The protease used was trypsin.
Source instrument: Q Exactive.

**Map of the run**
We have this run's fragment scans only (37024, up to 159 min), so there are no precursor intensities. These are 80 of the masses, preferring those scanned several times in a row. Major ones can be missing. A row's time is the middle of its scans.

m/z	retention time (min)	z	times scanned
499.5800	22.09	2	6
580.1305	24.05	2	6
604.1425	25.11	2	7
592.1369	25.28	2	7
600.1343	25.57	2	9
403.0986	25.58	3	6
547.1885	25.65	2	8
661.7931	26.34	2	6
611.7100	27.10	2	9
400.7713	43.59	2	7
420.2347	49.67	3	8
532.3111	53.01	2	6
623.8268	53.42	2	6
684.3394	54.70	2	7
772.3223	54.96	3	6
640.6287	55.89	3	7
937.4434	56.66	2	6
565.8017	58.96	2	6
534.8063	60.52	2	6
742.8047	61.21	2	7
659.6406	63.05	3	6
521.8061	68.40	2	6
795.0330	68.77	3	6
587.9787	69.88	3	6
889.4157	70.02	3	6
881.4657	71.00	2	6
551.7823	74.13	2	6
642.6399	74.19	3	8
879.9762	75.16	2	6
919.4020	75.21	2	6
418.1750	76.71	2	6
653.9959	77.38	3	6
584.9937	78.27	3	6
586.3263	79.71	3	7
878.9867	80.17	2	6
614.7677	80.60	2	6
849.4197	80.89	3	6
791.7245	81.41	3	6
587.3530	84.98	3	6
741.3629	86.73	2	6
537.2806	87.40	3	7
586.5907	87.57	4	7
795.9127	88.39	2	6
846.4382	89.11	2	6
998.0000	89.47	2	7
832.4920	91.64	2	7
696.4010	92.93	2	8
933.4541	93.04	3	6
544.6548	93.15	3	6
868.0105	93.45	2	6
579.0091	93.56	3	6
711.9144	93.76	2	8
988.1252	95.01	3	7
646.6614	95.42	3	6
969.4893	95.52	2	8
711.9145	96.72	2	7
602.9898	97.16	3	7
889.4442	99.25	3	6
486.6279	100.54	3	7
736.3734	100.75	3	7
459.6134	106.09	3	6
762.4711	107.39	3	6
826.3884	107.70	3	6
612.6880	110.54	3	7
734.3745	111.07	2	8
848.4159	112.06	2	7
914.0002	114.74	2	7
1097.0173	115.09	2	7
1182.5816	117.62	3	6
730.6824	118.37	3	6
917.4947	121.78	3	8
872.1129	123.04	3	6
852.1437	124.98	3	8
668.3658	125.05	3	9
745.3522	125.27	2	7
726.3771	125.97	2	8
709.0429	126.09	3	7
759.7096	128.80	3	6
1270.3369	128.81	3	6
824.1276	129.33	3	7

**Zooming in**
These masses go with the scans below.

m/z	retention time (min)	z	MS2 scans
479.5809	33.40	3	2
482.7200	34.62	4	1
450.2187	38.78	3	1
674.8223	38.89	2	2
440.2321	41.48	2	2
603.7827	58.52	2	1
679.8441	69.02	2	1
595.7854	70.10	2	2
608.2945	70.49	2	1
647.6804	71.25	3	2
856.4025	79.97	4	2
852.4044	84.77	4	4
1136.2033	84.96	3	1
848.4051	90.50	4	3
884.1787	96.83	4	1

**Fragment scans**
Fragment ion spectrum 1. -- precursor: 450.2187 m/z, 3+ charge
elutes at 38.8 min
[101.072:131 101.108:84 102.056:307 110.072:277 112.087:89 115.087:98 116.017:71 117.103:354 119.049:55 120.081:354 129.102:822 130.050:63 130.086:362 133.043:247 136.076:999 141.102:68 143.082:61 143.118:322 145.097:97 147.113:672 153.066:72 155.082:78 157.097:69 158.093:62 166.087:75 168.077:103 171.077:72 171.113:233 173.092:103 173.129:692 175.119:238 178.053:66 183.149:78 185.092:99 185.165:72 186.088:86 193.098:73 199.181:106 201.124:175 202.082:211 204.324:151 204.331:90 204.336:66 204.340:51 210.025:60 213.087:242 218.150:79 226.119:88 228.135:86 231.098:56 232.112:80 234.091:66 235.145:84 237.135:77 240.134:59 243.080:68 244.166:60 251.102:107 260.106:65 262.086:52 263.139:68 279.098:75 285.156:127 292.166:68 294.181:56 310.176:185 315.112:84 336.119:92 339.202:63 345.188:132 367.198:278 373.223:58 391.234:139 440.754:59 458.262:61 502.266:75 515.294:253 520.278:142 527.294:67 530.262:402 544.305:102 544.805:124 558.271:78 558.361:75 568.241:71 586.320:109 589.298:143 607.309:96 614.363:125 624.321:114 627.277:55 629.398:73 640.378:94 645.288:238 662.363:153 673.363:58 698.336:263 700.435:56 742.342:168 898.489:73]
Match: KYVESPDYGYK
Probability correct: 0.99
Other possibilities: none found
Peak annotations: 147.11 = y1, 310.18 = y2, 367.20 = y3, 530.26 = y4, 645.29 = y5, 742.34 = y6, 292.17 = b2, 391.23 = b3, 520.28 = b4, 607.31 = b5, 129.10 = y1-H2O, 130.09 = y1-NH3, 627.28 = y5-H2O, 373.22 = b3-H2O, 502.27 = b4-H2O, 589.30 = b5-H2O, 101.11 = a1, 336.12 = DYG internal, 102.06 = Imm-E, 136.08 = Imm-Y

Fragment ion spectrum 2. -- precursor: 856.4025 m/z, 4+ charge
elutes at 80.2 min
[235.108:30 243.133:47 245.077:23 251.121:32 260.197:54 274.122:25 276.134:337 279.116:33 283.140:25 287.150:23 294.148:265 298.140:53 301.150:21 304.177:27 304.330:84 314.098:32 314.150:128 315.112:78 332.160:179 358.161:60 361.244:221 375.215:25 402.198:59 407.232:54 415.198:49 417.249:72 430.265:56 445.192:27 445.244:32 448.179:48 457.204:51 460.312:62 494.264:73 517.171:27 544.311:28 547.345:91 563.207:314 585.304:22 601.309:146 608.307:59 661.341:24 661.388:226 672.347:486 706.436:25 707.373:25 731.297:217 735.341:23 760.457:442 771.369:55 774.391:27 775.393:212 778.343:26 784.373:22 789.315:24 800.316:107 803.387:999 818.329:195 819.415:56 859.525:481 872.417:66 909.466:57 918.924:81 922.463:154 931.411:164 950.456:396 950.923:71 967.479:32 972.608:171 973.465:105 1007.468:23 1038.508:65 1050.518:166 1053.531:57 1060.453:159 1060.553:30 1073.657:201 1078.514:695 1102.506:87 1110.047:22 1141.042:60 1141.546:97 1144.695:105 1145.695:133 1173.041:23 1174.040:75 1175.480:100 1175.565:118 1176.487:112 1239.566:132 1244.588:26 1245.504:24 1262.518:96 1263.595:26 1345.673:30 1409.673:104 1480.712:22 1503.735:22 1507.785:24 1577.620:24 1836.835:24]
Match: FRAPEAMFQPSFLGM[Oxidation]ESAGIHETTYNSIM[Oxidation]K
Probability correct: 0.99
Other possibilities: none found
Peak annotations: 294.15 = y2, 407.23 = y3, 494.26 = y4, 608.31 = y5, 771.37 = y6, 872.42 = y7, 973.47 = y8, 1102.51 = y9, 1239.57 = y10, 1480.71 = y13, 784.37 = y14++, 950.92 = y17++, 1173.04 = y21++, 304.18 = b2, 375.22 = b3, 601.31 = b5, 672.35 = b6, 803.39 = b7, 402.20 = b7++, 950.46 = b8, 1078.51 = b9, 1175.57 = b10, 1409.67 = b12, 1007.47 = b18++, 430.27 = y4-CH4SO, 544.31 = y5-CH4SO, 707.37 = y6-CH4SO, 909.47 = y8-CH4SO, 1038.51 = y9-CH4SO, 1345.67 = y12-CH4SO, 1503.74 = y14-CH4SO, 1836.84 = y17-CH4SO, 918.92 = y17-CH4SO++, 1141.04 = y21-CH4SO++, 287.15 = b2-NH3, 1244.59 = b11-H2O, 775.39 = a7, 922.46 = a8, 1050.52 = a9, 298.14 = APE internal, 314.15 = PSF-H2O internal, 332.16 = PSF internal, 445.24 = PSFL internal, 1141.55 = y21-CH4SO++ isotope

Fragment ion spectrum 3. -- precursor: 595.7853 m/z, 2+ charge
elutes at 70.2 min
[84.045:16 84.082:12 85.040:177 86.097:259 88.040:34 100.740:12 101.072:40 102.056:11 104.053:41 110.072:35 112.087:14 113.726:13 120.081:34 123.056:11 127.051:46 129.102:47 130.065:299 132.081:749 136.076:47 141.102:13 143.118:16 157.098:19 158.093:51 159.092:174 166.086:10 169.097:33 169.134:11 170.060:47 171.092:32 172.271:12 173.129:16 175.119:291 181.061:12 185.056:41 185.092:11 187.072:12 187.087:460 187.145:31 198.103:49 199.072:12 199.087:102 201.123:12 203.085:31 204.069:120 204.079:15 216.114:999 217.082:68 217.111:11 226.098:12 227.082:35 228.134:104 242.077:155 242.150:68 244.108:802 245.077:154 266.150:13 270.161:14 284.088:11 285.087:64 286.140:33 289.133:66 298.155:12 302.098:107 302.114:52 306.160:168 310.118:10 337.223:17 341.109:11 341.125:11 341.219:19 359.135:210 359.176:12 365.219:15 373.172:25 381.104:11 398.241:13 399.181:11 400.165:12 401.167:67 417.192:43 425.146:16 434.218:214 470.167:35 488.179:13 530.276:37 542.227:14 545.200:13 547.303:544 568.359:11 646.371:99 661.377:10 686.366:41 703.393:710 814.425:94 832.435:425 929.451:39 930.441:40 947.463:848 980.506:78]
Match: GWDEGVLQMR
Probability correct: 0.99
Other possibilities: none found
Peak annotations: 175.12 = y1, 306.16 = y2, 434.22 = y3, 547.30 = y4, 646.37 = y5, 703.39 = y6, 832.44 = y7, 947.46 = y8, 244.11 = b2, 359.14 = b3, 488.18 = b4, 545.20 = b5, 158.09 = y1-NH3, 289.13 = y2-NH3, 417.19 = y3-NH3, 530.28 = y4-NH3, 686.37 = y6-NH3, 814.43 = y7-H2O, 929.45 = y8-H2O, 930.44 = y8-NH3, 226.10 = b2-H2O, 341.13 = b3-H2O, 470.17 = b4-H2O, 216.11 = a2, 129.10 = GV-CO internal, 157.10 = GV internal, 187.07 = EG internal, 217.08 = DE-CO internal, 242.15 = LQ internal, 245.08 = DE internal, 284.09 = DEG-H2O internal, 286.14 = EGV internal, 302.10 = DEG internal, 302.11 = WD internal, 341.22 = VLQ internal, 398.24 = GVLQ internal, 401.17 = DEGV internal, 84.05 = Imm-E-H2O, 86.10 = Imm-L/I, 88.04 = Imm-D, 101.07 = Imm-Q, 102.06 = Imm-E, 104.05 = Imm-M, 112.09 = Imm-R-NH3, 159.09 = Imm-W

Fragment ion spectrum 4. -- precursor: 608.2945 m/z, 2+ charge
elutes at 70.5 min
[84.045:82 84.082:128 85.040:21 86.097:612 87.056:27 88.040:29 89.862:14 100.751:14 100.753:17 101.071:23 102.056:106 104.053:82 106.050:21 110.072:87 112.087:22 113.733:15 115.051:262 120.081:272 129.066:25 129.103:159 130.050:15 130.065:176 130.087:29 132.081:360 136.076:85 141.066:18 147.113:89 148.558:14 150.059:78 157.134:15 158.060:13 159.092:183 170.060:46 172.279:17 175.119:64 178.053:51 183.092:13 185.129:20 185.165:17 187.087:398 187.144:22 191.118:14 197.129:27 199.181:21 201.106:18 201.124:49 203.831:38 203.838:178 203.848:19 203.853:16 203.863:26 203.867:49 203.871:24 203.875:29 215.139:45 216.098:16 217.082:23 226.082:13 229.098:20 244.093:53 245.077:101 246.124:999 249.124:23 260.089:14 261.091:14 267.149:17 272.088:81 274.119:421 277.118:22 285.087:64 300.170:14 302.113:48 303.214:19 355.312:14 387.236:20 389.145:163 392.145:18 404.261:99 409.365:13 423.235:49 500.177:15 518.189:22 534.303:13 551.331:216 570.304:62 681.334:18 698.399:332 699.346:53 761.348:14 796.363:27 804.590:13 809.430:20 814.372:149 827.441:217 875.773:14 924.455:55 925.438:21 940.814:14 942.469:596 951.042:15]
Match: unknown

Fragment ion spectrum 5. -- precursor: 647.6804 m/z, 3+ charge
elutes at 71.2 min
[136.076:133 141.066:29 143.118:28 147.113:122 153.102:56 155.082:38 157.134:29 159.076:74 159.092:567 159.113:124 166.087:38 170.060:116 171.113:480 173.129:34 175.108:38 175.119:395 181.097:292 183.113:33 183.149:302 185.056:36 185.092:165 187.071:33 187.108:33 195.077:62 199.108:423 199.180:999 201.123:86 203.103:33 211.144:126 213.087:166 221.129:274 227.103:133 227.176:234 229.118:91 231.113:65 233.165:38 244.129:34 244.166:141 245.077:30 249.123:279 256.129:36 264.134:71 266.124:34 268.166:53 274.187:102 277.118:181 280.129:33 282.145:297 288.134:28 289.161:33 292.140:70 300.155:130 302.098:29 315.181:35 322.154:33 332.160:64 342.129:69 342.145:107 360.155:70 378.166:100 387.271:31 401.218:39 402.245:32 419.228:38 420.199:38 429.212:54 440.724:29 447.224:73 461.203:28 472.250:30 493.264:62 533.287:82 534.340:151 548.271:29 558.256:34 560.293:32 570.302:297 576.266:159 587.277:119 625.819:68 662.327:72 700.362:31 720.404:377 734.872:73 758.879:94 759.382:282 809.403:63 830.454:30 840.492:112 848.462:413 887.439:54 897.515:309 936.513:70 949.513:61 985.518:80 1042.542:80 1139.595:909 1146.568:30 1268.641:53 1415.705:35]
Match: IIPTTFEPGHQGEFIVR
Probability correct: 0.99
Other possibilities: none found
Peak annotations: 175.12 = y1, 274.19 = y2, 387.27 = y3, 534.34 = y4, 720.40 = y6, 848.46 = y7, 985.52 = y8, 493.26 = y8++, 1042.54 = y9, 1139.60 = y10, 570.30 = y10++, 1268.64 = y11, 1415.71 = y12, 758.88 = y13++, 809.40 = y14++, 227.18 = b2, 830.45 = y7-H2O, 625.82 = y11-H2O++, 199.18 = a2, 282.15 = PTT-H2O internal, 292.14 = PGH internal, 300.16 = PTT internal, 360.16 = TFE-H2O internal, 378.17 = TFE internal, 420.20 = PGHQ internal, 447.22 = PTTF internal, 576.27 = PTTFE internal

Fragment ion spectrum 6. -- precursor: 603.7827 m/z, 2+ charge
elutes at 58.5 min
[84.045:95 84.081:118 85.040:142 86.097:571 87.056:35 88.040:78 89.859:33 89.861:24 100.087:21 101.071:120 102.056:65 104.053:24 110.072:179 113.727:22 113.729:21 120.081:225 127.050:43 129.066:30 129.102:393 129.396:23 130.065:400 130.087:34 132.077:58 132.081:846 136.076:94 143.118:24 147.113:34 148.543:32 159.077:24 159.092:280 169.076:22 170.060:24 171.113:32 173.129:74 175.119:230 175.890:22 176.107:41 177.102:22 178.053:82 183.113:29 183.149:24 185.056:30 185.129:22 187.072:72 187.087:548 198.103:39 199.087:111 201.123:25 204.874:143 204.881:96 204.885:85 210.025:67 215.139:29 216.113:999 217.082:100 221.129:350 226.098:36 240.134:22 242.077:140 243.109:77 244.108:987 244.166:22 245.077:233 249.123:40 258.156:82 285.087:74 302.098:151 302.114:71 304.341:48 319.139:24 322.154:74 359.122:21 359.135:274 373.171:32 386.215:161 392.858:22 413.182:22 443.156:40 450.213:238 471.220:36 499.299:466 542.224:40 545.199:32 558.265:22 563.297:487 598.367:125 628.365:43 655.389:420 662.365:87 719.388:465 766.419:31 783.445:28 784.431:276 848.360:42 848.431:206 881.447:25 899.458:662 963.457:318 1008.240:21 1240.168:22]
Against scan 3, this peptide measures about 15.99 Da heavier. Shared peaks include that scan's b2, b3, b5 and y1. Moved by the same mass: that scan's y2 to 322.15, y3 to 450.21, y4 to 563.30, y5 to 662.37, y6 to 719.39.
Match: GWDEGVLQM[Oxidation]R
Probability correct: 0.99
Other possibilities: none found
Peak annotations: 175.12 = y1, 322.15 = y2, 450.21 = y3, 563.30 = y4, 662.37 = y5, 719.39 = y6, 848.43 = y7, 963.46 = y8, 244.11 = b2, 359.14 = b3, 545.20 = b5, 258.16 = y2-CH4SO, 386.22 = y3-CH4SO, 499.30 = y4-CH4SO, 598.37 = y5-CH4SO, 655.39 = y6-CH4SO, 784.43 = y7-CH4SO, 899.46 = y8-CH4SO, 226.10 = b2-H2O, 216.11 = a2, 302.10 = DEG internal, 84.05 = Imm-E-H2O, 86.10 = Imm-L/I, 88.04 = Imm-D, 101.07 = Imm-Q, 102.06 = Imm-E, 104.05 = Imm-M, 159.09 = Imm-W

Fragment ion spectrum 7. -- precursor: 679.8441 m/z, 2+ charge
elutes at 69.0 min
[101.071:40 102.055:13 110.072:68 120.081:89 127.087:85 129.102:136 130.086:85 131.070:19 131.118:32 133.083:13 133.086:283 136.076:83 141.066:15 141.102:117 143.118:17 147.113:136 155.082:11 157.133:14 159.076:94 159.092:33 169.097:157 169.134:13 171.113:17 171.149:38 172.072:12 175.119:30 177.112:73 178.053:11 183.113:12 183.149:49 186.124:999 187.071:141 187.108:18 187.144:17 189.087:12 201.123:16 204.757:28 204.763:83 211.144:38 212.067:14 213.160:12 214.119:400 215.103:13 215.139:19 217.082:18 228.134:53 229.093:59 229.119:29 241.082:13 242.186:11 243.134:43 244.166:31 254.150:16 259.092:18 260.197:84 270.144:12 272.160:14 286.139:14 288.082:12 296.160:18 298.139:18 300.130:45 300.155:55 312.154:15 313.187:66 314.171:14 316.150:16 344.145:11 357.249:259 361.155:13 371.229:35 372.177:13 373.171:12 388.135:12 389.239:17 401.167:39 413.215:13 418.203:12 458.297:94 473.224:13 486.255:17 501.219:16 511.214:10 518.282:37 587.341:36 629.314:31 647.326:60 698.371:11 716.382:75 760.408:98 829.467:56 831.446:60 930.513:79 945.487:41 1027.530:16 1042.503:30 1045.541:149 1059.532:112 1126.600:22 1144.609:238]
Match: DAINNAIEEEIK
Probability correct: 0.99
Other possibilities: none found
Peak annotations: 147.11 = y1, 260.20 = y2, 389.24 = y3, 518.28 = y4, 647.33 = y5, 760.41 = y6, 831.45 = y7, 945.49 = y8, 1059.53 = y9, 187.07 = b2, 300.16 = b3, 129.10 = y1-H2O, 130.09 = y1-NH3, 242.19 = y2-H2O, 371.23 = y3-H2O, 629.31 = y5-H2O, 1042.50 = y9-NH3, 511.21 = b5-NH3, 159.08 = a2, 272.16 = a3, 102.06 = Imm-E

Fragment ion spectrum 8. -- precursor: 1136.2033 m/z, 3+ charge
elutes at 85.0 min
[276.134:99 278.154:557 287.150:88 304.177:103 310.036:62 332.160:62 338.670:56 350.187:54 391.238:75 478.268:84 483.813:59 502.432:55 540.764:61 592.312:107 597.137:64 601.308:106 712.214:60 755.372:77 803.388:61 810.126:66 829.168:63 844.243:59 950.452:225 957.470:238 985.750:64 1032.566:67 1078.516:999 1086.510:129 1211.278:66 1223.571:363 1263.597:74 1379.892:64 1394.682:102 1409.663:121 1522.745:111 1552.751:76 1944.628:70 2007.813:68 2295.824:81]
Against scan 2, this peptide measures about 15.99 Da lighter. Shared peaks include that scan's b2, b5, b7, b8, b9 and b12. Moved by the same mass: scan 2's y2 to 278.15, y3 to 391.24, y4 to 478.27, y5 to 592.31, y6 to 755.37.
Match: FRAPEAMFQPSFLGM[Oxidation]ESAGIHETTYNSIMK
Probability correct: 0.99
Other possibilities: none found
Peak annotations: 278.15 = y2, 391.24 = y3, 478.27 = y4, 592.31 = y5, 755.37 = y6, 957.47 = y8, 1086.51 = y9, 1223.57 = y10, 304.18 = b2, 601.31 = b5, 803.39 = b7, 950.45 = b8, 1078.52 = b9, 1409.66 = b12, 1522.75 = b13, 287.15 = b2-NH3, 276.13 = FQ internal, 332.16 = PSF internal

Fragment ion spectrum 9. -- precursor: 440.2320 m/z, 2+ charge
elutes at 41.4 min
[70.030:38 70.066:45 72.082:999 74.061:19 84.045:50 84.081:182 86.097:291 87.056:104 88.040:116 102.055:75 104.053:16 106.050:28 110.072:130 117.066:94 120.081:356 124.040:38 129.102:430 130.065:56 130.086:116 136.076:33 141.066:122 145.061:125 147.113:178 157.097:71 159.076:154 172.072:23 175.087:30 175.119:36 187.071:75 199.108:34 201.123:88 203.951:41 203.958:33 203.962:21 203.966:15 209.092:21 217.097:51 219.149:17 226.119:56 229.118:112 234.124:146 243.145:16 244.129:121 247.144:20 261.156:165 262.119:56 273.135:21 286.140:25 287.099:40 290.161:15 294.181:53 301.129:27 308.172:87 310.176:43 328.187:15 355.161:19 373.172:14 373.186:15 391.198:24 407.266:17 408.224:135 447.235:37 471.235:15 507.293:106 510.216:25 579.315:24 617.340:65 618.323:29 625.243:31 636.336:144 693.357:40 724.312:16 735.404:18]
Match: KDFVENK
Probability correct: 0.40
Other possibilities: anything else, 0.60
Peak annotations: 147.11 = y1, 261.16 = y2, 636.34 = y5, 244.13 = b2, 391.20 = b3, 129.10 = y1-H2O, 130.09 = y1-NH3, 243.15 = y2-H2O, 373.17 = y3-NH3, 618.32 = y5-H2O, 226.12 = b2-H2O, 373.19 = b3-H2O, 72.08 = Imm-V, 84.05 = Imm-E-H2O, 84.08 = Imm-K-NH3, 87.06 = Imm-N, 88.04 = Imm-D, 102.06 = Imm-E, 120.08 = Imm-F

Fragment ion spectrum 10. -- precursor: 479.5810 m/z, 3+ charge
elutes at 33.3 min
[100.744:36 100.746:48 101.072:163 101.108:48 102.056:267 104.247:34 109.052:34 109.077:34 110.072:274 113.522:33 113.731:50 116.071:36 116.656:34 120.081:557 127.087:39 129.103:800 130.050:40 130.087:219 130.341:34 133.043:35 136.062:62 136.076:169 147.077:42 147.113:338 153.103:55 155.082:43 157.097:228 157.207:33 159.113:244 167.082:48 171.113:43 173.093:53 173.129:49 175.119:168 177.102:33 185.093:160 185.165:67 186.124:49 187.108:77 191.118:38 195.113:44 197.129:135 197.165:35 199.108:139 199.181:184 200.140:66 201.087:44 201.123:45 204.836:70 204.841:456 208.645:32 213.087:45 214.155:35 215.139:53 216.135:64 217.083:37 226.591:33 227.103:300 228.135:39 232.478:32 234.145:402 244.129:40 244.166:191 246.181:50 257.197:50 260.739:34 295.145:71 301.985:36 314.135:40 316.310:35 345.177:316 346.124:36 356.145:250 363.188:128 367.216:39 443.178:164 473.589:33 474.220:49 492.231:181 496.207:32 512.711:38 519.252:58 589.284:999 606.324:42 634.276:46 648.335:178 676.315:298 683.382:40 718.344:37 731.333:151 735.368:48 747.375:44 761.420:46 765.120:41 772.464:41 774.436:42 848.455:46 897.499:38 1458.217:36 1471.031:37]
Match: KKFDELSPEESK
Probability correct: 0.99
Other possibilities: none found
Peak annotations: 147.11 = y1, 234.15 = y2, 363.19 = y3, 492.23 = y4, 589.28 = y5, 295.15 = y5++, 676.32 = y6, 257.20 = b2, 129.10 = b2++, 648.34 = b5, 761.42 = b6, 848.46 = b7, 130.09 = y1-NH3, 216.14 = y2-H2O, 345.18 = y3-H2O, 173.09 = y3-H2O++, 474.22 = y4-H2O, 101.11 = a1, 157.10 = SP-CO internal, 167.08 = SP-H2O internal, 173.13 = LS-CO internal, 185.09 = SP internal, 199.11 = PE-CO internal, 201.12 = LS internal, 217.08 = ES internal, 227.10 = PE internal, 314.14 = SPE internal, 346.12 = EES internal, 356.15 = PEE internal, 443.18 = SPEE internal, 102.06 = Imm-E, 120.08 = Imm-F

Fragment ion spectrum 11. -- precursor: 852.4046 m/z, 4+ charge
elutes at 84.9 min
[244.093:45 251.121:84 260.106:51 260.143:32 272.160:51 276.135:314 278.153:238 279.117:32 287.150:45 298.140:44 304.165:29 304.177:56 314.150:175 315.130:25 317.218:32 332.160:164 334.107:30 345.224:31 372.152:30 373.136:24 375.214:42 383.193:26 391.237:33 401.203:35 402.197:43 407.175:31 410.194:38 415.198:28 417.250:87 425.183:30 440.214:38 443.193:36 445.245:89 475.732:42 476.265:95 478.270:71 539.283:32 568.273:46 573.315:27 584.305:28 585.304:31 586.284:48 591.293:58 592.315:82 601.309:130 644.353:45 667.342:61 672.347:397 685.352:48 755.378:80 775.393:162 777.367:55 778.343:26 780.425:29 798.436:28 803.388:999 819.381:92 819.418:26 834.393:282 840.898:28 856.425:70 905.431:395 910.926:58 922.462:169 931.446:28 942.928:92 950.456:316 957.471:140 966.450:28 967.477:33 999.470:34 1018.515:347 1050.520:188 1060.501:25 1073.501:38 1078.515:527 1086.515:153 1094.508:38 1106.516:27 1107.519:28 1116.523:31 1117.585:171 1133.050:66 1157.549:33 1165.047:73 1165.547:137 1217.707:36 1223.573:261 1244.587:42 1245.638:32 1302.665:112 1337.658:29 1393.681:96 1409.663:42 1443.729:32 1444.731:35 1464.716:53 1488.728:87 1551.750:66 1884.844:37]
The same neutral mass as scan 8, in a different charge state and at about the same time. Recurring here: scan 8's y2, y3, y4, y5, y6, y8, y9 and y10.
Match: FRAPEAMFQPSFLGM[Oxidation]ESAGIHETTYNSIMK
Probability correct: 0.99
Other possibilities: none found
Peak annotations: 278.15 = y2, 391.24 = y3, 478.27 = y4, 592.32 = y5, 755.38 = y6, 856.43 = y7, 957.47 = y8, 1086.52 = y9, 1223.57 = y10, 1393.68 = y12, 1464.72 = y13, 1551.75 = y14, 840.90 = y15++, 1884.84 = y17, 942.93 = y17++, 999.47 = y18++, 1116.52 = y20++, 1165.05 = y21++, 304.18 = b2, 375.21 = b3, 601.31 = b5, 672.35 = b6, 803.39 = b7, 402.20 = b7++, 950.46 = b8, 475.73 = b8++, 1078.52 = b9, 1409.66 = b12, 260.14 = y2-H2O, 910.93 = y17-CH4SO++, 967.48 = y18-CH4SO++, 1107.52 = y20-H2O++, 1133.05 = y21-CH4SO++, 287.15 = b2-NH3, 1060.50 = b9-H2O, 1157.55 = b10-H2O, 1244.59 = b11-H2O, 573.32 = a5, 644.35 = a6, 775.39 = a7, 922.46 = a8, 1050.52 = a9, 251.12 = MF-CO internal, 276.14 = FQ internal, 279.12 = MF internal, 298.14 = APE internal, 314.15 = PSF-H2O internal, 332.16 = PSF internal, 334.11 = GM[Oxidation]E internal, 407.18 = MFQ internal, 445.25 = PSFL internal, 1165.55 = y21++ isotope

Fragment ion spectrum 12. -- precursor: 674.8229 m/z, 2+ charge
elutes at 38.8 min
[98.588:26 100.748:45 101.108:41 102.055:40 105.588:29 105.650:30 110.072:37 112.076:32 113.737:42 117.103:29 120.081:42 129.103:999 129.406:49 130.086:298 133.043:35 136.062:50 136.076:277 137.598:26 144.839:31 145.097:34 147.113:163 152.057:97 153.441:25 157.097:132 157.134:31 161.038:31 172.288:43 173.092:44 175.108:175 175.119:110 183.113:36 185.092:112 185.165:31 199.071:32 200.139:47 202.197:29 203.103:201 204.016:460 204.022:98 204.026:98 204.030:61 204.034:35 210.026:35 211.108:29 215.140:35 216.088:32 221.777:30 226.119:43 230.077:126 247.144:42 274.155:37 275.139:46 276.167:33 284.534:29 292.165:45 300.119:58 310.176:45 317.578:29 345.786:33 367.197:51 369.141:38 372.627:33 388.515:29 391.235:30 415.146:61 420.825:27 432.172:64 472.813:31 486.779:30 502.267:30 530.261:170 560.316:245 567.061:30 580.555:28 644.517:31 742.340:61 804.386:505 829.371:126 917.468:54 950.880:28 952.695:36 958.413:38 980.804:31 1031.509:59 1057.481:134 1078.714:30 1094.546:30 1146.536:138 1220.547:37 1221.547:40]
The same neutral mass as scan 1, at another charge and at about the same time. The peaks in common include that scan's b2, b3, y1, y2, y3, y4 and y6.
Match: KYVESPDYGYK
Probability correct: 0.99
Other possibilities: none found
Peak annotations: 147.11 = y1, 310.18 = y2, 367.20 = y3, 530.26 = y4, 742.34 = y6, 829.37 = y7, 958.41 = y8, 1057.48 = y9, 1220.55 = y10, 292.17 = b2, 391.24 = b3, 129.10 = y1-H2O, 130.09 = y1-NH3, 274.16 = b2-H2O, 275.14 = b2-NH3, 502.27 = b4-H2O, 101.11 = a1, 300.12 = SPD internal, 102.06 = Imm-E, 136.08 = Imm-Y, 1221.55 = y10 isotope

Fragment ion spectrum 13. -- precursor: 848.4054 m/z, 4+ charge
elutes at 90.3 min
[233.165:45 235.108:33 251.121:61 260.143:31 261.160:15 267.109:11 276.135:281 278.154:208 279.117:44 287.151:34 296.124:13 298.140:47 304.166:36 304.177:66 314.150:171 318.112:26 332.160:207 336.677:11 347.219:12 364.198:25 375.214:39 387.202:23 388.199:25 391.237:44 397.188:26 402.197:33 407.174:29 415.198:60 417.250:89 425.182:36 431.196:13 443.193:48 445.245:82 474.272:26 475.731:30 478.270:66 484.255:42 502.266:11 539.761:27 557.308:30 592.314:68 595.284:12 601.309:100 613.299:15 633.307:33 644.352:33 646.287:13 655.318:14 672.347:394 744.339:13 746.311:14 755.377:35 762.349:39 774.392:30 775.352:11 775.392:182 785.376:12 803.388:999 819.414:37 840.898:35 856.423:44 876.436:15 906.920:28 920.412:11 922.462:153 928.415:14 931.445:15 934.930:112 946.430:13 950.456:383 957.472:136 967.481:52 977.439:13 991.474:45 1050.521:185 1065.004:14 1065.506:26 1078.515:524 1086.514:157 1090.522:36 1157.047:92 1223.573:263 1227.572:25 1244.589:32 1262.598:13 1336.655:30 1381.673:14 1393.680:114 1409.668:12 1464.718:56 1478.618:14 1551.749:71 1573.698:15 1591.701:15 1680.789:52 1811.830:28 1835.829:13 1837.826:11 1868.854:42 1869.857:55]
Against scan 8, the neutral mass is about 16.00 Da lighter. The peaks in common include scan 8's y2, y3, y4, y5, y6, y8, y9 and y10.
Match: FRAPEAMFQPSFLGMESAGIHETTYNSIMK
Probability correct: 0.99
Other possibilities: none found
Peak annotations: 278.15 = y2, 391.24 = y3, 478.27 = y4, 592.31 = y5, 755.38 = y6, 856.42 = y7, 957.47 = y8, 1086.51 = y9, 1223.57 = y10, 1336.66 = y11, 1393.68 = y12, 1464.72 = y13, 1551.75 = y14, 1680.79 = y15, 840.90 = y15++, 1811.83 = y16, 1868.85 = y17, 934.93 = y17++, 991.47 = y18++, 1065.00 = y19++, 1157.05 = y21++, 304.18 = b2, 375.21 = b3, 601.31 = b5, 672.35 = b6, 336.68 = b6++, 803.39 = b7, 402.20 = b7++, 950.46 = b8, 475.73 = b8++, 1078.52 = b9, 539.76 = b9++, 1262.60 = b11, 1409.67 = b12, 260.14 = y2-H2O, 287.15 = b2-NH3, 655.32 = b6-NH3, 785.38 = b7-H2O, 1244.59 = b11-H2O, 347.22 = a3, 644.35 = a6, 775.39 = a7, 922.46 = a8, 1050.52 = a9, 1381.67 = a12, 233.17 = FL-CO internal, 235.11 = SF internal, 251.12 = MF-CO internal, 261.16 = FL internal, 267.11 = HE internal, 276.14 = FQ internal, 279.12 = MF internal, 298.14 = APE internal, 314.15 = PSF-H2O internal, 318.11 = GME internal, 332.16 = PSF internal, 407.17 = MFQ internal, 431.20 = LGME internal, 445.25 = PSFL internal, 502.27 = PSFLG internal, 633.31 = PSFLGM internal, 1065.51 = y19++ isotope, 1869.86 = y17 isotope

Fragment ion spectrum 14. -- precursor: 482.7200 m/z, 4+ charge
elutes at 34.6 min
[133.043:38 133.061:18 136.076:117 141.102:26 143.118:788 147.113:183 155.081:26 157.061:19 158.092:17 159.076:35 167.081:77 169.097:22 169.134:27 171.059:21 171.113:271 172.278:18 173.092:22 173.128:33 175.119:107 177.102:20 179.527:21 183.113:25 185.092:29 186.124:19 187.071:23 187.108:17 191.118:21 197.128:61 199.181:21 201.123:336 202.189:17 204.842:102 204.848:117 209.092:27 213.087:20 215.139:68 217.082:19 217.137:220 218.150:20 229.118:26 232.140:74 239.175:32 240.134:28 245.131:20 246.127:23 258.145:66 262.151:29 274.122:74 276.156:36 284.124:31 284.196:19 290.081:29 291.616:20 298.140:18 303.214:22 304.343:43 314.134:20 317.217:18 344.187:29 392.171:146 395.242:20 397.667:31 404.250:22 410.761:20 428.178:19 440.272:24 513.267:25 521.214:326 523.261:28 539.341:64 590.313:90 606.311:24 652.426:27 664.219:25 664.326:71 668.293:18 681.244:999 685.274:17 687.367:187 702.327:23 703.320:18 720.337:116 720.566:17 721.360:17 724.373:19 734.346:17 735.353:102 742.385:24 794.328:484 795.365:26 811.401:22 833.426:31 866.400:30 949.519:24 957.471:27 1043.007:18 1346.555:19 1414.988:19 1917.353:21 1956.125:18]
Match: no confident match

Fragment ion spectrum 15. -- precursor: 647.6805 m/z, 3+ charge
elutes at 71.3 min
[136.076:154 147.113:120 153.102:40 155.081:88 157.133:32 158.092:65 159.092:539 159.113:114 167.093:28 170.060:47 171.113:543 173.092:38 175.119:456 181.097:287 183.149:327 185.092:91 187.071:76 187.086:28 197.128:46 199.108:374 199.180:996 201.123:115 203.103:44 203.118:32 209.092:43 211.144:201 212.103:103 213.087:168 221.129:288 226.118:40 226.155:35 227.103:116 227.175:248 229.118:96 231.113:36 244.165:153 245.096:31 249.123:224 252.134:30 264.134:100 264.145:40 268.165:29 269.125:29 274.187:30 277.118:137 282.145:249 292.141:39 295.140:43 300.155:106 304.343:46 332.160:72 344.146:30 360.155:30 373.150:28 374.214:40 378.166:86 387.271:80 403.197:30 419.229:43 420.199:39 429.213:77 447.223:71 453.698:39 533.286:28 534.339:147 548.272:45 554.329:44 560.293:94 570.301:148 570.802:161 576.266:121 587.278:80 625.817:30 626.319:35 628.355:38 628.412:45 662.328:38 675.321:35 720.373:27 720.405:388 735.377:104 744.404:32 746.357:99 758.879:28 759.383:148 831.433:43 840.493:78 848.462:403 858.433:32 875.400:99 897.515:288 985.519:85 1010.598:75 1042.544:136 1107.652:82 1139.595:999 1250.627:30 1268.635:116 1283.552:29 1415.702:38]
The same precursor as scan 5 and at about the same time. Recurring here: that scan's y7, y8, y9, y10, y10++, y11, y12 and y13++.
Match: IIPTTFEPGHQGEFIVR
Probability correct: 0.99
Other possibilities: none found
Peak annotations: 175.12 = y1, 274.19 = y2, 387.27 = y3, 534.34 = y4, 720.41 = y6, 848.46 = y7, 985.52 = y8, 1042.54 = y9, 1139.60 = y10, 570.30 = y10++, 1268.64 = y11, 1415.70 = y12, 758.88 = y13++, 227.18 = b2, 158.09 = y1-NH3, 831.43 = y7-NH3, 1250.63 = y11-H2O, 625.82 = y11-H2O++, 199.18 = a2, 282.15 = PTT-H2O internal, 292.14 = PGH internal, 300.16 = PTT internal, 360.16 = TFE-H2O internal, 378.17 = TFE internal, 420.20 = PGHQ internal, 447.22 = PTTF internal, 576.27 = PTTFE internal, 570.80 = y10++ isotope, 626.32 = y11-H2O++ isotope

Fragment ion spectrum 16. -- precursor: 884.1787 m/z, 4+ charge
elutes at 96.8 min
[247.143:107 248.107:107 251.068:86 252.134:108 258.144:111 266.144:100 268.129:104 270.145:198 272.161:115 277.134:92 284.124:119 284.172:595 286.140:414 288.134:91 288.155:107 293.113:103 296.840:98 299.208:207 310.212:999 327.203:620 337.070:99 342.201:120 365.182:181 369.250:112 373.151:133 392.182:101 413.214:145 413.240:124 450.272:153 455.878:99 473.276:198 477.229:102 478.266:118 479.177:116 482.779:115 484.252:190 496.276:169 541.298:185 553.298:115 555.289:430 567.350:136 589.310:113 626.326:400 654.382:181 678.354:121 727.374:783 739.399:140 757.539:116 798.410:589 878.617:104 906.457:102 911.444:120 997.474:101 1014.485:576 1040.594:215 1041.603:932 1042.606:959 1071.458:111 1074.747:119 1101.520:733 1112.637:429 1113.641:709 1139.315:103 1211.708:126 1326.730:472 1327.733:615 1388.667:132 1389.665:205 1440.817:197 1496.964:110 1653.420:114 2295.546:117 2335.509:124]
Match: EGVPLVYESFNWNHGVFVASSLSSEATAAAEHK
Probability correct: 0.90
Other possibilities: none found
Peak annotations: 284.17 = y2, 413.21 = y3, 484.25 = y4, 555.29 = y5, 626.33 = y6, 727.37 = y7, 798.41 = y8, 1014.49 = y10, 1101.52 = y11, 1388.67 = y14, 286.14 = b3, 496.28 = b5, 268.13 = b3-H2O, 365.18 = b4-H2O, 478.27 = b5-H2O, 258.14 = a3, 270.15 = SSL-H2O internal, 288.16 = SSL internal, 310.21 = VPL internal, 392.18 = VYE internal, 473.28 = PLVY internal, 1389.67 = y14 isotope

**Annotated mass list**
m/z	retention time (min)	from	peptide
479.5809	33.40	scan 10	KKFDELSPEESK
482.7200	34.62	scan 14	unknown
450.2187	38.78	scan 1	KYVESPDYGYK
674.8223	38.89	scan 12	KYVESPDYGYK
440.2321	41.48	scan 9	KDFVENK (only a guess)
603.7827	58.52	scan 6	GWDEGVLQM[Oxidation]R
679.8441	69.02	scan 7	DAINNAIEEEIK
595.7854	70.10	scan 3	GWDEGVLQMR
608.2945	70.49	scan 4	unknown
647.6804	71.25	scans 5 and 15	IIPTTFEPGHQGEFIVR
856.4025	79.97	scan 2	FRAPEAMFQPSFLGM[Oxidation]ESAGIHETTYNSIM[Oxidation]K
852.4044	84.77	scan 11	FRAPEAMFQPSFLGM[Oxidation]ESAGIHETTYNSIMK
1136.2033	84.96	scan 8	FRAPEAMFQPSFLGM[Oxidation]ESAGIHETTYNSIMK
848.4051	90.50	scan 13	FRAPEAMFQPSFLGMESAGIHETTYNSIMK
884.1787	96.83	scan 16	EGVPLVYESFNWNHGVFVASSLSSEATAAAEHK